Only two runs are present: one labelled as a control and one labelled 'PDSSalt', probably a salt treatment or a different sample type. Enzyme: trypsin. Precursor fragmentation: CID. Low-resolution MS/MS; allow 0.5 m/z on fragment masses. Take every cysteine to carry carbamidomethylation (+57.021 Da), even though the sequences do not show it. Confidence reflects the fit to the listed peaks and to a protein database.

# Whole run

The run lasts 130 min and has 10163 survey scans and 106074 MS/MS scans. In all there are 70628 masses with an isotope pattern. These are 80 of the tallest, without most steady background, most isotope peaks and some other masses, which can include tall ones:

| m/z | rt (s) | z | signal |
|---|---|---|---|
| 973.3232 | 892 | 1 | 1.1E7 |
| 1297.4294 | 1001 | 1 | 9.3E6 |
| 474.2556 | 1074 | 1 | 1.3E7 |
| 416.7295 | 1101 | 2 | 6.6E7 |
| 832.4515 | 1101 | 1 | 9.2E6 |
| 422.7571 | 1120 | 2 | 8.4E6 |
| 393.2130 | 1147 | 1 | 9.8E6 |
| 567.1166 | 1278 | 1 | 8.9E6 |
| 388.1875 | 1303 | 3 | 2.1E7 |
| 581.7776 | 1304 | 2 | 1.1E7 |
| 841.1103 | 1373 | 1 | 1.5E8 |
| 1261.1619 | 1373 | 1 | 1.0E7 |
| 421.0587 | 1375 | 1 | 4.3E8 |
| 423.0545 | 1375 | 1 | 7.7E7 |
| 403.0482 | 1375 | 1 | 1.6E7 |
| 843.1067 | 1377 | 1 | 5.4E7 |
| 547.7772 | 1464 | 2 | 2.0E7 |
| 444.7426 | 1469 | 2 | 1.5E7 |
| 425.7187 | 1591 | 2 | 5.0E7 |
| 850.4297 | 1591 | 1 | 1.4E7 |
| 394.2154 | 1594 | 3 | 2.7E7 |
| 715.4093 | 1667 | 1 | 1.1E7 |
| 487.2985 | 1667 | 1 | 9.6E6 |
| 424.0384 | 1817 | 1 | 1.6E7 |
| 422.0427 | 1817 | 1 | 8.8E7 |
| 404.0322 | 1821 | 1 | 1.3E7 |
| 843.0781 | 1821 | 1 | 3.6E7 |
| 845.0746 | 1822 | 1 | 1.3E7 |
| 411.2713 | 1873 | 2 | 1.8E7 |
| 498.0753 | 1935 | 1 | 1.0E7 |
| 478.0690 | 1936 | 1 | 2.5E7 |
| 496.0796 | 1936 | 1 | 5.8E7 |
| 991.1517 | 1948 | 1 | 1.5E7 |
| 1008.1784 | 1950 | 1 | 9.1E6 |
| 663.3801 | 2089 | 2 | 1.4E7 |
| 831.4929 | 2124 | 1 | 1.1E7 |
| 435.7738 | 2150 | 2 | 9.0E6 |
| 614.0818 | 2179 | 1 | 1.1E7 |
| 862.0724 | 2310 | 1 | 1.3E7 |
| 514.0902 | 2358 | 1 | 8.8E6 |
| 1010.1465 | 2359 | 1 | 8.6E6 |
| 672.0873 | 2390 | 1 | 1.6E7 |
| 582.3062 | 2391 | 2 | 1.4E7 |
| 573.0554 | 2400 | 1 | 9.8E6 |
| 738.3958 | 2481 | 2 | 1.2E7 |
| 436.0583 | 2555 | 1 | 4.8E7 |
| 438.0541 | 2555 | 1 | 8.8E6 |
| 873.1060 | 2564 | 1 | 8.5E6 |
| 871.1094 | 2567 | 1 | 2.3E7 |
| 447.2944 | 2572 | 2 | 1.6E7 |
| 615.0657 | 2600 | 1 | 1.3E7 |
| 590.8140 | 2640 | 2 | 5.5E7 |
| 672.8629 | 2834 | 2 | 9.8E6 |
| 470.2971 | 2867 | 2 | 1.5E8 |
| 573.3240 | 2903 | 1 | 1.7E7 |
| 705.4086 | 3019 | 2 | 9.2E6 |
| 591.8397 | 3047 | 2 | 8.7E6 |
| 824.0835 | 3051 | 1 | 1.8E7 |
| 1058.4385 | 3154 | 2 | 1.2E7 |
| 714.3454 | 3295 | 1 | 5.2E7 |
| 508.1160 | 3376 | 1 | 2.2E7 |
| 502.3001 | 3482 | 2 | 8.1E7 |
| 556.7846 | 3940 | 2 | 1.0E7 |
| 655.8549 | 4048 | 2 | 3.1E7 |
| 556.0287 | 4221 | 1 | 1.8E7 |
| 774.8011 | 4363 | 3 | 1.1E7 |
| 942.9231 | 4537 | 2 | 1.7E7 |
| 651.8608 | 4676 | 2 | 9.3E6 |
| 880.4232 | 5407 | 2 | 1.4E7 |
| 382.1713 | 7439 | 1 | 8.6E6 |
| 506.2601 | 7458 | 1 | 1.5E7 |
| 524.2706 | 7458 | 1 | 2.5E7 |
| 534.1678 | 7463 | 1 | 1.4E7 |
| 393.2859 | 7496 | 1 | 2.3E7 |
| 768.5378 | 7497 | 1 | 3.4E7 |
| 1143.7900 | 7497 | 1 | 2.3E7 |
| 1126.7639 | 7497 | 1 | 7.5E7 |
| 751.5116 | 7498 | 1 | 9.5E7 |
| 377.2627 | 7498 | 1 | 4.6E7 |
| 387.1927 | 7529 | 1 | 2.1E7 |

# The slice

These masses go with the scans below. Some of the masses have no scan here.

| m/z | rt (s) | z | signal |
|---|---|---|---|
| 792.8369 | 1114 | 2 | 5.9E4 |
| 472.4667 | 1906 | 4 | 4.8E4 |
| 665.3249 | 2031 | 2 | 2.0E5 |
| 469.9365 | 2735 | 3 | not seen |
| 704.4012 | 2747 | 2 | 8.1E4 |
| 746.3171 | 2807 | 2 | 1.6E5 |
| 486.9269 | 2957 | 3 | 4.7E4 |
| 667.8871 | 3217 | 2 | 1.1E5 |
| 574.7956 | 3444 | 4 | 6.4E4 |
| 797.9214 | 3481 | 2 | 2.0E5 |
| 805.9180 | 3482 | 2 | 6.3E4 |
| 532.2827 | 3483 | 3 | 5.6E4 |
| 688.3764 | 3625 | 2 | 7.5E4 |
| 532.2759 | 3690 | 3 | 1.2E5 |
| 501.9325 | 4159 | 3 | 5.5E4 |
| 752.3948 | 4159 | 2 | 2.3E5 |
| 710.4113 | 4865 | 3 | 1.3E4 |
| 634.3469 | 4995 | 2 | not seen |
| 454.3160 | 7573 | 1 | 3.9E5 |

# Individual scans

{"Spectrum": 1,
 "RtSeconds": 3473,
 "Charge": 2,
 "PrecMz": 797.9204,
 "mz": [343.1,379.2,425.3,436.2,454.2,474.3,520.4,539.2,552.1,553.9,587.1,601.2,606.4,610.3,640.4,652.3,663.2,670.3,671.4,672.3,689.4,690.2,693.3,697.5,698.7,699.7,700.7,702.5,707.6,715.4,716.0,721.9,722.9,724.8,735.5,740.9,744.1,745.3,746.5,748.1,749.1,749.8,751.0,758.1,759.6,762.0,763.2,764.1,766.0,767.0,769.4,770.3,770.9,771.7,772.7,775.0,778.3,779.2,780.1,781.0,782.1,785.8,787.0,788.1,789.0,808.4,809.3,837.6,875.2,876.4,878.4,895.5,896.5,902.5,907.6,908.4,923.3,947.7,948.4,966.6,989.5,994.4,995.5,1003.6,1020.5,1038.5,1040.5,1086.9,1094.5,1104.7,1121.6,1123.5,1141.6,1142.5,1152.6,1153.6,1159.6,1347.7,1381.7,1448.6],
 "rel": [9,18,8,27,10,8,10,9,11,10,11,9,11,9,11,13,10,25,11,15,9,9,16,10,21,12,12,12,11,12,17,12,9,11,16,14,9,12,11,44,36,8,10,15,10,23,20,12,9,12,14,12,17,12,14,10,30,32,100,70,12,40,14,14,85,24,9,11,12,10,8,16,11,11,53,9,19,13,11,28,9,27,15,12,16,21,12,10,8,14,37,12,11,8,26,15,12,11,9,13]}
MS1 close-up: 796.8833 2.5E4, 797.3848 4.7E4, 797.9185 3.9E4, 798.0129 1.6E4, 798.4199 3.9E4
Top candidate: ATSTLTIVDSGIGMTK
Confidence: 99%
Also possible: n/a
Fragment assignments: 379.2 y3; 436.2 y4; 606.4 y6; 693.3 y7; 808.4 y8; 907.6 y9; 454.2 y9(2+); 1020.5 y10; 1121.6 y11; 474.3 b5; 902.5 b9; 989.5 b10; 1159.6 b12; 1347.7 b14; 1448.6 b15; 343.1 b4-18; 670.3 b7-18; 769.4 b8-18; 1141.6 b12-18; 789.0 p-18(2+); 671.4 b7-18 isotope; 809.3 y8 isotope; 908.4 y9 isotope; 1142.5 b12-18 isotope

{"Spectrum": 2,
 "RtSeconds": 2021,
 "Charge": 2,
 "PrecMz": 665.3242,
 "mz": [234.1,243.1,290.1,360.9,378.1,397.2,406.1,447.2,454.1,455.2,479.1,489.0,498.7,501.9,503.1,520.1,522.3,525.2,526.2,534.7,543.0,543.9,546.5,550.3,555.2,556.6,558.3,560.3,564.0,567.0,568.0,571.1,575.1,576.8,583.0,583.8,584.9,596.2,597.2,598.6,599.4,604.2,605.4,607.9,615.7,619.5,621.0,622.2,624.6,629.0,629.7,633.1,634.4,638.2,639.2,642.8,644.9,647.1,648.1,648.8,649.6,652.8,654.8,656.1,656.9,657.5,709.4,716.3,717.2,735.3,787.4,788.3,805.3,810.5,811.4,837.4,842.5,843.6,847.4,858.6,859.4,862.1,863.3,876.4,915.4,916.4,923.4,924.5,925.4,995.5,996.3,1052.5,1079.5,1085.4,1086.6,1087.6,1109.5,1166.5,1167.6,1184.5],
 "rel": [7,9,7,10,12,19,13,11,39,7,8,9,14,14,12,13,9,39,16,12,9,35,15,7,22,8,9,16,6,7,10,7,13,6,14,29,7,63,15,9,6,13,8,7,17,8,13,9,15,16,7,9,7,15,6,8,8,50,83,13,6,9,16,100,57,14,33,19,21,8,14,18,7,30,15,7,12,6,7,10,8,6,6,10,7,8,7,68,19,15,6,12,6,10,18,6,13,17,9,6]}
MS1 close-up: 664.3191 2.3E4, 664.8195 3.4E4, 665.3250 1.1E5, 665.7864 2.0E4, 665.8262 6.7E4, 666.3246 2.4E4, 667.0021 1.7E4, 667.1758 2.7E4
Top candidate: YGGGANTLAAGYSK
Confidence: 99%
Also possible: n/a
Fragment assignments: 234.1 y2; 397.2 y3; 454.1 y4; 525.2 y5; 596.2 y6; 709.4 y7; 810.5 y8; 924.5 y9; 995.5 y10; 1052.5 y11; 1109.5 y12; 1166.5 y13; 583.8 y13(2+); 406.1 b5; 520.1 b6; 805.3 b9; 876.4 b10; 604.2 b7-17; 716.3 b8-18; 787.4 b9-18; 788.3 b9-17; 915.4 b11-18; 916.4 b11-17; 1079.5 b12-17; 378.1 a5; 656.1 p-18(2+); 455.2 y4 isotope; 526.2 y5 isotope; 597.2 y6 isotope; 811.4 y8 isotope; 925.4 y9 isotope; 996.3 y10 isotope; 1167.6 y13 isotope

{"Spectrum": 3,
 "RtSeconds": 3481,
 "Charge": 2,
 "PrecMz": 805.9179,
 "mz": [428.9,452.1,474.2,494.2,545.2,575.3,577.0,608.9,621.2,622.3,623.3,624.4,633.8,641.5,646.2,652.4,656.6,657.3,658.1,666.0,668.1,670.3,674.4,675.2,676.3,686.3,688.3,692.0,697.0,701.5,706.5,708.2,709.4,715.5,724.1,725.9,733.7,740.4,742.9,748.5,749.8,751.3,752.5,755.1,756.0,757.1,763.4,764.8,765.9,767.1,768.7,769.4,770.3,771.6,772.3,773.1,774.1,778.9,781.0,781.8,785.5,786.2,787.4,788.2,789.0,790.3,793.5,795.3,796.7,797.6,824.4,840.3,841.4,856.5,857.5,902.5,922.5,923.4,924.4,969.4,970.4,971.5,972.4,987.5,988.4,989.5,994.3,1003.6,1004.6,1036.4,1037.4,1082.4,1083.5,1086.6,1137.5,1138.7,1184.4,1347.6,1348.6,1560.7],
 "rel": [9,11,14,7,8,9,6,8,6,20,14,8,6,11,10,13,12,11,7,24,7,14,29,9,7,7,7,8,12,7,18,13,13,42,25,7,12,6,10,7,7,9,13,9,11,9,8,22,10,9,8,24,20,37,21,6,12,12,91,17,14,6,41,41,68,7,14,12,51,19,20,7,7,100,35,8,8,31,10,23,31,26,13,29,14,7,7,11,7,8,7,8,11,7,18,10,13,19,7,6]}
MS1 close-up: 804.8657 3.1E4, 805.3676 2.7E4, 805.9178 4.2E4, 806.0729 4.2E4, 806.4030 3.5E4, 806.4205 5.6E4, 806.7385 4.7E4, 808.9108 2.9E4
Relative to scan 1, this peptide measures about 16.00 Da heavier. The peaks in common include that scan's b5 and b9. Moved by the same mass: scan 1's y4 to 452.1, y6 to 622.3, y8 to 824.4, y9 to 923.4, y10 to 1036.4.
Top candidate: ATSTLTIVDSGIGM(ox)TK
Confidence: 99%
Also possible: n/a
Fragment assignments: 452.1 y4; 622.3 y6; 824.4 y8; 923.4 y9; 1036.4 y10; 1137.5 y11; 474.2 b5; 575.3 b6; 688.3 b7; 787.4 b8; 902.5 b9; 670.3 b7-18; 769.4 b8-18; 796.7 p-18(2+); 924.4 y9 isotope; 1138.7 y11 isotope

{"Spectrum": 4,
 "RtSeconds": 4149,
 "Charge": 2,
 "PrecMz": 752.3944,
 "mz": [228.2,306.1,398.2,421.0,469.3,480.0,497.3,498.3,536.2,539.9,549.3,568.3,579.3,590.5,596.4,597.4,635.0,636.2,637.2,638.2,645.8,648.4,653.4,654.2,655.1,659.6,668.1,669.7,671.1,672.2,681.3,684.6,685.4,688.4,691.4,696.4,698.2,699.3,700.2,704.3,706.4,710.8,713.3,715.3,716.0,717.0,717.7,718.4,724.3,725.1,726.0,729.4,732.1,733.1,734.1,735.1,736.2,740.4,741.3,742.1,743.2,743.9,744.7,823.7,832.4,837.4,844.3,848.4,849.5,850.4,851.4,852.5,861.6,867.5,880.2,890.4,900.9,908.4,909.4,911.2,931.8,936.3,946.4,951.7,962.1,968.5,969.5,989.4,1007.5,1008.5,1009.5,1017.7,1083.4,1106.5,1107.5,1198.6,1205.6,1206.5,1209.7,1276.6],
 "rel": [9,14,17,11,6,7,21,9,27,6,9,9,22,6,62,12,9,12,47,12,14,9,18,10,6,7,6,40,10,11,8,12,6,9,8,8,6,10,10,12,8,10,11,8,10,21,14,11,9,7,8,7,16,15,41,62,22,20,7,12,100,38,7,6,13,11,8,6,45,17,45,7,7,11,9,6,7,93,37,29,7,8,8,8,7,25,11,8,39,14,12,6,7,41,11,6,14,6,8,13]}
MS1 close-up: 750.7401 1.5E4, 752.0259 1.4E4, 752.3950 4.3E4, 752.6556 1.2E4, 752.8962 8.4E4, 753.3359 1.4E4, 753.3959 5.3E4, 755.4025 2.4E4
Top candidate: NIAVVVGTITDDMR
Confidence: 99%
Also possible: n/a
Fragment assignments: 306.1 y2; 421.0 y3; 536.2 y4; 637.2 y5; 851.4 y7; 908.4 y8; 1007.5 y9; 1106.5 y10; 1205.6 y11; 1276.6 y12; 228.2 b2; 398.2 b4; 497.3 b5; 596.4 b6; 653.4 b7; 867.5 b9; 968.5 b10; 1198.6 b12; 890.4 y8-18; 989.4 y9-18; 579.3 b6-17; 849.5 b9-18; 469.3 a5; 568.3 a6; 743.2 p-18(2+); 498.3 b5 isotope; 597.4 b6 isotope; 638.2 y5 isotope; 850.4 b9-18 isotope; 852.5 y7 isotope; 909.4 y8 isotope; 969.5 b10 isotope; 1008.5 y9 isotope; 1107.5 y10 isotope; 1206.5 y11 isotope

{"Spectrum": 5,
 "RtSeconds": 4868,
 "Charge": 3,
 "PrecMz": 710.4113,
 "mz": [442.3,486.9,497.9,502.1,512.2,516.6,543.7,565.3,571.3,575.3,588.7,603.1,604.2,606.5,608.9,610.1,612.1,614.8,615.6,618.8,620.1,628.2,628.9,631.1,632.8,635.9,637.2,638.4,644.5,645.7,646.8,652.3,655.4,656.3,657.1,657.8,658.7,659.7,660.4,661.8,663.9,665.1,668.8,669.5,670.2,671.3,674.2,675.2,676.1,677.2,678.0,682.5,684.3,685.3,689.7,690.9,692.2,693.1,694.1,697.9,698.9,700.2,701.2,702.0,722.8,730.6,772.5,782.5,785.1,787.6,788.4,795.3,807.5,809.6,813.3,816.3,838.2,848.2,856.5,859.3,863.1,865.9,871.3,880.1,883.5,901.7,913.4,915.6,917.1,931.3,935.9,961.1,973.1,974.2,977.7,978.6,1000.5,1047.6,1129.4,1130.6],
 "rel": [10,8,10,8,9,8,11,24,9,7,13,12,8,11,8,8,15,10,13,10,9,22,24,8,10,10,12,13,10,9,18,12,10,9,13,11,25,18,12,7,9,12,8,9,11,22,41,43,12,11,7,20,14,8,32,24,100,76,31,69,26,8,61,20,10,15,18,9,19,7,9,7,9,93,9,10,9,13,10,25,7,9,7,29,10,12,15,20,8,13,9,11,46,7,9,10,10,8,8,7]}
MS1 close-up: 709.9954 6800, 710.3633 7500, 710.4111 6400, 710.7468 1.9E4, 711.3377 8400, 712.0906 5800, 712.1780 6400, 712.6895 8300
Top candidate: ALDLVYLLVNDTNVKPLTK
Confidence: 99%
Also possible: n/a
Fragment assignments: 565.3 y10(2+); 614.8 y11(2+); 809.6 y14(2+); 859.3 y15(2+); 915.6 y16(2+); 973.1 y17(2+); 512.2 b5; 675.2 b6; 788.4 b7; 1000.5 b9; 772.5 b14(2+); 883.5 b8-18 or y8-17; 676.1 b6 isotope

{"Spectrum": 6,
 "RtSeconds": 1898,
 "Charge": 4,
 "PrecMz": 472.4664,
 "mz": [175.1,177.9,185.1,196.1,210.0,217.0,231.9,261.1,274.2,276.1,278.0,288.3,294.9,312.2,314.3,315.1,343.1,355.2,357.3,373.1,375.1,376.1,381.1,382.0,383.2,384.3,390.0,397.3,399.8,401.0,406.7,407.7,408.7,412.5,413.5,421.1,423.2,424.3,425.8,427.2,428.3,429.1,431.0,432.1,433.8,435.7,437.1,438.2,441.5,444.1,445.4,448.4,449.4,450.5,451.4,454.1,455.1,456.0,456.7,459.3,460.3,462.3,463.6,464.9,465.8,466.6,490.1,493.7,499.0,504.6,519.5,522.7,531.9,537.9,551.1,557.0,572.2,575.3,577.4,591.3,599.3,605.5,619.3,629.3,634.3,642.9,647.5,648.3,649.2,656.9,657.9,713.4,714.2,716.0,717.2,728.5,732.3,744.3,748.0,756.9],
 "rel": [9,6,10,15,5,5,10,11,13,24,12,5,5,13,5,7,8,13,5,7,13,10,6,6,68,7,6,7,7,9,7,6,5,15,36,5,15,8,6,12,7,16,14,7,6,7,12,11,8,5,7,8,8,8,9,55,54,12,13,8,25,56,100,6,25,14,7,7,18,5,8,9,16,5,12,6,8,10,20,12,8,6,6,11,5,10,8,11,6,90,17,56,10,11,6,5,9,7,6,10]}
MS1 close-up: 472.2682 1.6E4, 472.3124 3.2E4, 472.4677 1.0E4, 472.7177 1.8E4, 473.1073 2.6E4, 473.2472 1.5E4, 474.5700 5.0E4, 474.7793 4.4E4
Top candidate: FAHQDNEHDSMLSVTR
Confidence: 99%
Also possible: n/a
Fragment assignments: 175.1 y1; 276.1 y2; 375.1 y3; 462.3 y4; 575.3 y5; 599.3 b5; 591.3 b10(2+); 656.9 b11(2+); 756.9 b13(2+); 713.4 b12(2+) or b6

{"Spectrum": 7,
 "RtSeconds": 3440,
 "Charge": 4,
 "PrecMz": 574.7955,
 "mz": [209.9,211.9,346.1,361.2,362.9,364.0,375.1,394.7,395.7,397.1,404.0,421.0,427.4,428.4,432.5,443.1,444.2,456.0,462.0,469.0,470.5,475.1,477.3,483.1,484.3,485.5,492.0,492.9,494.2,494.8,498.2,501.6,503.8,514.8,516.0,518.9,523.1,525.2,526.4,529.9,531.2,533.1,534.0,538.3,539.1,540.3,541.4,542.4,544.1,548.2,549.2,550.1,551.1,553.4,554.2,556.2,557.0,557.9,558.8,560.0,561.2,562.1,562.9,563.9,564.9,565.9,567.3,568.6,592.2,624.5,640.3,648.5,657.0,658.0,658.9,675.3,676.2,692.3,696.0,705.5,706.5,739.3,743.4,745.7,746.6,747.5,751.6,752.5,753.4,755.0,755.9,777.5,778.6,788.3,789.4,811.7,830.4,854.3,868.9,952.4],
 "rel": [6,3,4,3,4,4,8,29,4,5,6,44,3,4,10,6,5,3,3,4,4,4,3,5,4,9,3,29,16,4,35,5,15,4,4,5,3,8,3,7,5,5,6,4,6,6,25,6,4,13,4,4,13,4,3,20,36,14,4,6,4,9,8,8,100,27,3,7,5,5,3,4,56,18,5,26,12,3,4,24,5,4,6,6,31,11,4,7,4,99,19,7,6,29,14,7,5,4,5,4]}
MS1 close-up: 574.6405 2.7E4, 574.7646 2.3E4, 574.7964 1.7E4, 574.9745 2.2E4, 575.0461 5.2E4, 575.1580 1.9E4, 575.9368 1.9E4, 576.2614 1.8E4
Top candidate: SRLEAFHIQTEPVIDYYSK
Confidence: 99%
Also possible: n/a
Fragment assignments: 675.3 y5; 788.3 y6; 394.7 y6(2+); 492.9 y8(2+); 421.0 b7(2+); 657.0 b11(2+); 705.5 b12(2+); 755.0 b13(2+); 503.8 b13(3+); 548.2 y9-18(2+); 557.0 y9(2+) or b5; 676.2 y5 isotope; 789.4 y6 isotope

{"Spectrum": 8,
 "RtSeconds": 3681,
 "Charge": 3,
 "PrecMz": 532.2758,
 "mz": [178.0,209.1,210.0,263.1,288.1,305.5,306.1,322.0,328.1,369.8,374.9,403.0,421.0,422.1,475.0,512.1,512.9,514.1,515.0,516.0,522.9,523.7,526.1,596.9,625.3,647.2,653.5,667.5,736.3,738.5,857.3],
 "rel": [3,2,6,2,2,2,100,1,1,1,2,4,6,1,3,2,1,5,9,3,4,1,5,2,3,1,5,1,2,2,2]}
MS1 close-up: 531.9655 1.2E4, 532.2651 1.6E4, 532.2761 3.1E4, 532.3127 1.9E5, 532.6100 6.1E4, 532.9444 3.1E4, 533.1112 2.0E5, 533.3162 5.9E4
Top candidate: CELEDPLILIHDK
Confidence: 99%
Also possible: n/a
Fragment assignments: 625.3 y5; 475.0 y8(2+); 653.5 y11(2+); 403.0 b3; 514.1 b4-18; 515.0 b4-17; 516.0 b4-17 isotope

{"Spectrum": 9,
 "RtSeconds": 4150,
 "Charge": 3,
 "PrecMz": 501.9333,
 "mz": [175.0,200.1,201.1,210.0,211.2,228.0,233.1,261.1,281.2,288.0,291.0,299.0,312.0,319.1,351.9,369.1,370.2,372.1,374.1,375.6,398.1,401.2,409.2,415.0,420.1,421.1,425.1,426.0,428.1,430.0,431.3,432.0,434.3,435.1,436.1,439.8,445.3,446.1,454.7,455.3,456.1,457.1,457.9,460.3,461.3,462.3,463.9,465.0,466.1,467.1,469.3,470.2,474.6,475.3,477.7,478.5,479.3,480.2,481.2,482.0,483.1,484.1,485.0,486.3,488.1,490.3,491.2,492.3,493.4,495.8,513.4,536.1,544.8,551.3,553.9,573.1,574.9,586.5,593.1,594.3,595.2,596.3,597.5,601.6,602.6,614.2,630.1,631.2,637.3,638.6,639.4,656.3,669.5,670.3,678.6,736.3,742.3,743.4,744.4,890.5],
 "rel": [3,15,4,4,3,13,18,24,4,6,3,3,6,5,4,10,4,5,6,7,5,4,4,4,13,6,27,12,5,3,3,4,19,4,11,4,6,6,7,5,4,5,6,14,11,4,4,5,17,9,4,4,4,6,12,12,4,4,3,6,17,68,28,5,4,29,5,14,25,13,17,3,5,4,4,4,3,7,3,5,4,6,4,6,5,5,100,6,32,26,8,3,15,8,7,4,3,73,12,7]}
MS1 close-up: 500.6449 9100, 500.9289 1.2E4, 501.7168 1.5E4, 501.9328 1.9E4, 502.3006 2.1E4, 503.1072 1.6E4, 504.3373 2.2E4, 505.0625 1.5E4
The same neutral mass as scan 4, at another charge and at about the same time. The peaks in common include that scan's b2, b4 and y5.
Top candidate: NIAVVVGTITDDMR
Confidence: 99%
Also possible: n/a
Fragment assignments: 175.0 y1; 637.3 y5; 228.0 b2; 398.1 b4; 434.3 b9(2+); 630.1 y12-18(2+); 200.1 a2

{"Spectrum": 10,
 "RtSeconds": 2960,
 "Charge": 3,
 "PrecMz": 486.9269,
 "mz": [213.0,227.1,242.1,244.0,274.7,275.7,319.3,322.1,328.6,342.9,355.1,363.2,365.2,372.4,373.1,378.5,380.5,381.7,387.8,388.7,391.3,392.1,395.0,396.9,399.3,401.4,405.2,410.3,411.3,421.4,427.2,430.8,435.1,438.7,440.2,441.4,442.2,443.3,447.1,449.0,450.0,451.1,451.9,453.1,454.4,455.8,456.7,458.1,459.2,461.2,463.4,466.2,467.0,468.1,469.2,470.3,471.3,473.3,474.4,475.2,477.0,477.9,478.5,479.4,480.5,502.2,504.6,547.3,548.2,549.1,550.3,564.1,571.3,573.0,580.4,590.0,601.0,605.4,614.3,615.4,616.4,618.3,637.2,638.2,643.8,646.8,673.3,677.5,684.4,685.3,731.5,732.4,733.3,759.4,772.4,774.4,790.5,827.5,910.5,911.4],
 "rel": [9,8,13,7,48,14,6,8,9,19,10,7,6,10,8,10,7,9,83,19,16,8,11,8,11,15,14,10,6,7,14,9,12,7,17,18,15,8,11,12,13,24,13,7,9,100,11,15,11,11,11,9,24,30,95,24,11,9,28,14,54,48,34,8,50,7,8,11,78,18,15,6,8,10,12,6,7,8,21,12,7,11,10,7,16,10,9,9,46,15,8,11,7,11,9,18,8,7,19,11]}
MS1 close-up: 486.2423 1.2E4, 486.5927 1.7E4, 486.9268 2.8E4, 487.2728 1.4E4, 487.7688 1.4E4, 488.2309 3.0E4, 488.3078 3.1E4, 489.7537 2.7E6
Top candidate: LKDVDLPEPEFR at M+1
Confidence: 99%
Also possible: n/a
Fragment assignments: 322.1 y2; 451.1 y3; 548.2 y4; 274.7 y4(2+); 774.4 y6; 387.8 y6(2+); 242.1 b2; 571.3 b5; 684.4 b6; 342.9 b6(2+); 391.3 b7(2+); 910.5 b8; 455.8 b8(2+); 480.5 p-18(3+); 549.1 y4 isotope; 685.3 b6 isotope; 911.4 b8 isotope

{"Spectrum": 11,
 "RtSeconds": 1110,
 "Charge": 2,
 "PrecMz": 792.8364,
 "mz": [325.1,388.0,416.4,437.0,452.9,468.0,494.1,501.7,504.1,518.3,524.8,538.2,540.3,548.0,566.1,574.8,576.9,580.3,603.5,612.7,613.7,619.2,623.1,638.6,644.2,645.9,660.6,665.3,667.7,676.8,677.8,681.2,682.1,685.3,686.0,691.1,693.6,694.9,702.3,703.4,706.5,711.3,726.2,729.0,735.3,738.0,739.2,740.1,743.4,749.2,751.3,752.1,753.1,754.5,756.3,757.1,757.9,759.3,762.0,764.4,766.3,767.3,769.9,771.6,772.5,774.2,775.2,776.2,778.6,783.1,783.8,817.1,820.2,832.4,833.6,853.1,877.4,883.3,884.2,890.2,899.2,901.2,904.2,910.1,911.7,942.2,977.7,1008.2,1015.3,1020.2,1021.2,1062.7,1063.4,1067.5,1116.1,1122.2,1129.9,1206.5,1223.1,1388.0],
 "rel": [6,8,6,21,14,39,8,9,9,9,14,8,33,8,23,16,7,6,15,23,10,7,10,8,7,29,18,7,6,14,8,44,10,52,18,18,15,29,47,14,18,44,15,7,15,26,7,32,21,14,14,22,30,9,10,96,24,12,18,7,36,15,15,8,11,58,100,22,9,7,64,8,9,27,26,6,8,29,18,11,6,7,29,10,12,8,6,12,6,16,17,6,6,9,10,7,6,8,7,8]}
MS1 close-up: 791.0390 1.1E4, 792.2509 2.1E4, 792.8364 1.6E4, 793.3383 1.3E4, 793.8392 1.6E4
Top candidate: SQYGEHSDYQQSR
Confidence: 99%
Also possible: n/a
Fragment assignments: 518.3 y4; 681.2 y5; 883.3 y7; 1206.5 y10; 685.3 y11(2+); 702.3 b6; 904.2 b8; 1067.5 b9; 548.0 b5-17; 783.8 p-18(2+); 682.1 y5 isotope; 703.4 b6 isotope; 884.2 y7 isotope

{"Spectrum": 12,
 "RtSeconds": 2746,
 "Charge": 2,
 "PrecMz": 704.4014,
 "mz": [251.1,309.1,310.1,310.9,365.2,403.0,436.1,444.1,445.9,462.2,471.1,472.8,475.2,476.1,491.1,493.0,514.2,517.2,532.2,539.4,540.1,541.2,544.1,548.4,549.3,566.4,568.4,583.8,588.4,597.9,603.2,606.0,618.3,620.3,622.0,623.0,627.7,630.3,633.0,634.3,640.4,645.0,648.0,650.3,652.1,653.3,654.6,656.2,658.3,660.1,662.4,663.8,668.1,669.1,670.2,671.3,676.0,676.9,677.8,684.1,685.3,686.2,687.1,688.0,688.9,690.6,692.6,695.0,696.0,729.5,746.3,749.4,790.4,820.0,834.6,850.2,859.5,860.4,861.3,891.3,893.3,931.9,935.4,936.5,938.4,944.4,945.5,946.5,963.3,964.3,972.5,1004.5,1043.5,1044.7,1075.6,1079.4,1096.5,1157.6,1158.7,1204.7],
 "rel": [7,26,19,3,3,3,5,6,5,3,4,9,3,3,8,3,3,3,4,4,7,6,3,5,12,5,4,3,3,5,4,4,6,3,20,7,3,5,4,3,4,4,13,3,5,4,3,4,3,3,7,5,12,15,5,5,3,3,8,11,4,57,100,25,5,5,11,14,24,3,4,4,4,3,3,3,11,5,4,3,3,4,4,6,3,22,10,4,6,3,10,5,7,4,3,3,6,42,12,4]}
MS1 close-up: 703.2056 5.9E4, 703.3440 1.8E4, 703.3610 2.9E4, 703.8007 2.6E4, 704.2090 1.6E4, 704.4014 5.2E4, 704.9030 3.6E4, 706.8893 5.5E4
Top candidate: IHNAILQTIAEGK
Confidence: 99%
Also possible: n/a
Fragment assignments: 517.2 y5; 618.3 y6; 746.3 y7; 859.5 y8; 972.5 y9; 1043.5 y10; 1157.6 y11; 648.0 y12(2+); 251.1 b2; 365.2 b3; 549.3 b5; 662.4 b6; 790.4 b7; 1004.5 b9; 1075.6 b10; 1204.7 b11; 532.2 b5-17; 860.4 y8 isotope; 1044.7 y10 isotope; 1158.7 y11 isotope

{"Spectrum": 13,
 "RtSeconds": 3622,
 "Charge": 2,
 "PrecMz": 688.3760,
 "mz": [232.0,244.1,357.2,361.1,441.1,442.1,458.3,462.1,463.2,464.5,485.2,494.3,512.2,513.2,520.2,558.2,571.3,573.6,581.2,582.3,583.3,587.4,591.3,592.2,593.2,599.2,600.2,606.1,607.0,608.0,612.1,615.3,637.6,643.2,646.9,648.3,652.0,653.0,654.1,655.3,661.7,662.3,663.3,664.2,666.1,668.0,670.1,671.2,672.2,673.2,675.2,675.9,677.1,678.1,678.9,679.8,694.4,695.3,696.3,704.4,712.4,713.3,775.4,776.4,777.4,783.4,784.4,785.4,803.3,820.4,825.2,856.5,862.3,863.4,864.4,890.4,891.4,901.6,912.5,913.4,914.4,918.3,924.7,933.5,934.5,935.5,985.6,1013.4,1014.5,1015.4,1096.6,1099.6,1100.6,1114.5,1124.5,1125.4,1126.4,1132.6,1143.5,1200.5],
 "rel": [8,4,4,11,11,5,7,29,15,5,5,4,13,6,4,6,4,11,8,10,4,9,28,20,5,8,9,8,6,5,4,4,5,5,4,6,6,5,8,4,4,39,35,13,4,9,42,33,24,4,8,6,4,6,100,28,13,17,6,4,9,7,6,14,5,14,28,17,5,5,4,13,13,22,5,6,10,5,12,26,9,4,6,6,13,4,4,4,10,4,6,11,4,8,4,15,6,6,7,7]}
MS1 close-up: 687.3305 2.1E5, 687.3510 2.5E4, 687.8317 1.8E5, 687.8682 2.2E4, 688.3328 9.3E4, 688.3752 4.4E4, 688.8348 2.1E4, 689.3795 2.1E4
Top candidate: FENEALTITLPK
Confidence: 99%
Also possible: n/a
Fragment assignments: 244.1 y2; 357.2 y3; 458.3 y4; 571.3 y5; 856.5 y8; 985.6 y9; 1099.6 y10; 520.2 b4; 591.3 b5; 704.4 b6; 918.3 b8; 1132.6 b10; 1114.5 b10-18; 678.9 p-18(2+); 1100.6 y10 isotope

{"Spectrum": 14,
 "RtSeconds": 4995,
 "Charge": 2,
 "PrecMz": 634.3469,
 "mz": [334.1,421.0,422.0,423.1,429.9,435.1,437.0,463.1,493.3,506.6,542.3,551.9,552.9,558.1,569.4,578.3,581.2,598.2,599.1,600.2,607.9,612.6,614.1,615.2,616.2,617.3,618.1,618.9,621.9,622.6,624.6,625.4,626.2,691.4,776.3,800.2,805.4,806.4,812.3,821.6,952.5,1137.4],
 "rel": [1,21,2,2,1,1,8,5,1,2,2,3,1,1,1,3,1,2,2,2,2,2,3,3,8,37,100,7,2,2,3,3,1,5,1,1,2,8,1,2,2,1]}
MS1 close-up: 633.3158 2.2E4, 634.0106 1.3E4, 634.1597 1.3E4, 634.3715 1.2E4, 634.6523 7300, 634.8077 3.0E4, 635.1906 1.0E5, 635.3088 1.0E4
Top candidate: LAMFGLEFLAR
Confidence: 95%
Also possible: n/a
Fragment assignments: 463.1 b4; 617.3 y5-18; 615.2 b6-18; 616.2 b6-17; 625.4 p-18(2+)

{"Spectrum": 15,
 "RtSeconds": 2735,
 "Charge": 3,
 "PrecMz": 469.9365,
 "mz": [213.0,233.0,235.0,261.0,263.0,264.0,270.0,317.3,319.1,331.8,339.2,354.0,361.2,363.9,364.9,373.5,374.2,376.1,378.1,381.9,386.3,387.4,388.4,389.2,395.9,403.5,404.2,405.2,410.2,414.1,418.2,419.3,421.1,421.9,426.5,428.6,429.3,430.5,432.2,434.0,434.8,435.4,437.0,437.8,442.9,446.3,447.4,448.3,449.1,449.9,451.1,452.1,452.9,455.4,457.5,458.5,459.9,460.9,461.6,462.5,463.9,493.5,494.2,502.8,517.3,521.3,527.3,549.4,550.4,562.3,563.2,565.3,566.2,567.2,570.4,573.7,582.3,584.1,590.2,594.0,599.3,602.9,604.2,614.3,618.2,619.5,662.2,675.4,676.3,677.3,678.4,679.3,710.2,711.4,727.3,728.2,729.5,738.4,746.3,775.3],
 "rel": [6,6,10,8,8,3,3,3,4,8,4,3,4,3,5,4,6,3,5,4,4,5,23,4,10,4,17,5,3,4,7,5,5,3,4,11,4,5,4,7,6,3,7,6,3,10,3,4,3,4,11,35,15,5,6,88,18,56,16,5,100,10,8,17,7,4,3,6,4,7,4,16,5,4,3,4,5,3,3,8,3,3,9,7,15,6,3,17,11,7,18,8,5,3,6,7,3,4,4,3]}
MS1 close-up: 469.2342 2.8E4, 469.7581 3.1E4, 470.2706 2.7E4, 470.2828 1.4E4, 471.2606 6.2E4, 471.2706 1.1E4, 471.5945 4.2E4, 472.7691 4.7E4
Same neutral mass as scan 12, at another charge and at about the same time. Recurring here: that scan's b5, y5 and y6.
Top candidate: IHNAILQTIAEGK
Confidence: 98%
Also possible: n/a
Fragment assignments: 404.2 y4; 517.3 y5; 618.2 y6; 549.4 b5; 395.9 b7(2+); 446.3 b8(2+); 502.8 b9(2+); 594.0 b11-18(2+); 463.9 p-18(3+); 405.2 y4 isotope

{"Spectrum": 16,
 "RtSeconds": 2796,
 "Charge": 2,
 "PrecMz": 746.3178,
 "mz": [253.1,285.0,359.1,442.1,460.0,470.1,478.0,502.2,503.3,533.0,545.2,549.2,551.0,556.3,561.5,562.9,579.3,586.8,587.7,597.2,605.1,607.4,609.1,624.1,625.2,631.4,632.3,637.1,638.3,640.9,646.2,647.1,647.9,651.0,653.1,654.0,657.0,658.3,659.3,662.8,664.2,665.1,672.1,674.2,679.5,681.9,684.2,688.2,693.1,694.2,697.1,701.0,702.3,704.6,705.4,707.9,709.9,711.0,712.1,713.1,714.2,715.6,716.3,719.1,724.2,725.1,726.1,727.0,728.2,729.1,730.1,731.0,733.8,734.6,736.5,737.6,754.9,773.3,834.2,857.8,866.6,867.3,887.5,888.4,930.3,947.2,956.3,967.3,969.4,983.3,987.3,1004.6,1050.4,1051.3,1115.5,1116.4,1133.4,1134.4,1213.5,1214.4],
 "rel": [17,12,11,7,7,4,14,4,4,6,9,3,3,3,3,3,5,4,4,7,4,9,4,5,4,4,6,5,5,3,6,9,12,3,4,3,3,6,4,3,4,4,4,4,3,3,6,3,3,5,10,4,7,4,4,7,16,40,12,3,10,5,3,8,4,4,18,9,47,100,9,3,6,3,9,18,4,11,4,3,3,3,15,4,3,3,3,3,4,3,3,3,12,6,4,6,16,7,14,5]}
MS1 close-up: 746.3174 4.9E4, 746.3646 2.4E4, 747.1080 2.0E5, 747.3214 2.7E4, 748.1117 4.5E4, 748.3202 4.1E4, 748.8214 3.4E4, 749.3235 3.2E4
Top candidate: YDYYNDLGEPDK
Confidence: 99%
Also possible: n/a
Fragment assignments: 359.1 y3; 545.2 y5; 658.3 y6; 773.3 y7; 887.5 y8; 1050.4 y9; 1213.5 y10; 607.4 y10(2+); 442.1 b3; 605.1 b4; 719.1 b5; 834.2 b6; 947.2 b7; 1133.4 b9; 930.3 b7-17; 987.3 b8-17; 1115.5 b9-18; 1116.4 b9-17; 737.6 p-18(2+); 888.4 y8 isotope; 1051.3 y9 isotope; 1134.4 b9 isotope; 1214.4 y10 isotope

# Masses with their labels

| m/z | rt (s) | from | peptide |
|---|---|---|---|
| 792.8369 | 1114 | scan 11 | SQYGEHSDYQQSR |
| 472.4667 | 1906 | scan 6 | FAHQDNEHDSMLSVTR |
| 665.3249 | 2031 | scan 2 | YGGGANTLAAGYSK |
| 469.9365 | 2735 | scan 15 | IHNAILQTIAEGK |
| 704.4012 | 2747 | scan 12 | IHNAILQTIAEGK |
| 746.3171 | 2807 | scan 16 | YDYYNDLGEPDK |
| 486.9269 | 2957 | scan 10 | LKDVDLPEPEFR at M+1 |
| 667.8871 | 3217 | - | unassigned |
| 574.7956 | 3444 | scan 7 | SRLEAFHIQTEPVIDYYSK |
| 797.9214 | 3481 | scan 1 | ATSTLTIVDSGIGMTK |
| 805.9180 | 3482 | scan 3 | ATSTLTIVDSGIGM(ox)TK |
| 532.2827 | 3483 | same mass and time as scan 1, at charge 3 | ATSTLTIVDSGIGMTK |
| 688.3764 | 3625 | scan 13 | FENEALTITLPK |
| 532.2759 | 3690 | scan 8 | CELEDPLILIHDK |
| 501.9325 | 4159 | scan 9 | NIAVVVGTITDDMR |
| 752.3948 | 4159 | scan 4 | NIAVVVGTITDDMR |
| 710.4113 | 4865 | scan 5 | ALDLVYLLVNDTNVKPLTK |
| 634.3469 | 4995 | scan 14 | LAMFGLEFLAR |
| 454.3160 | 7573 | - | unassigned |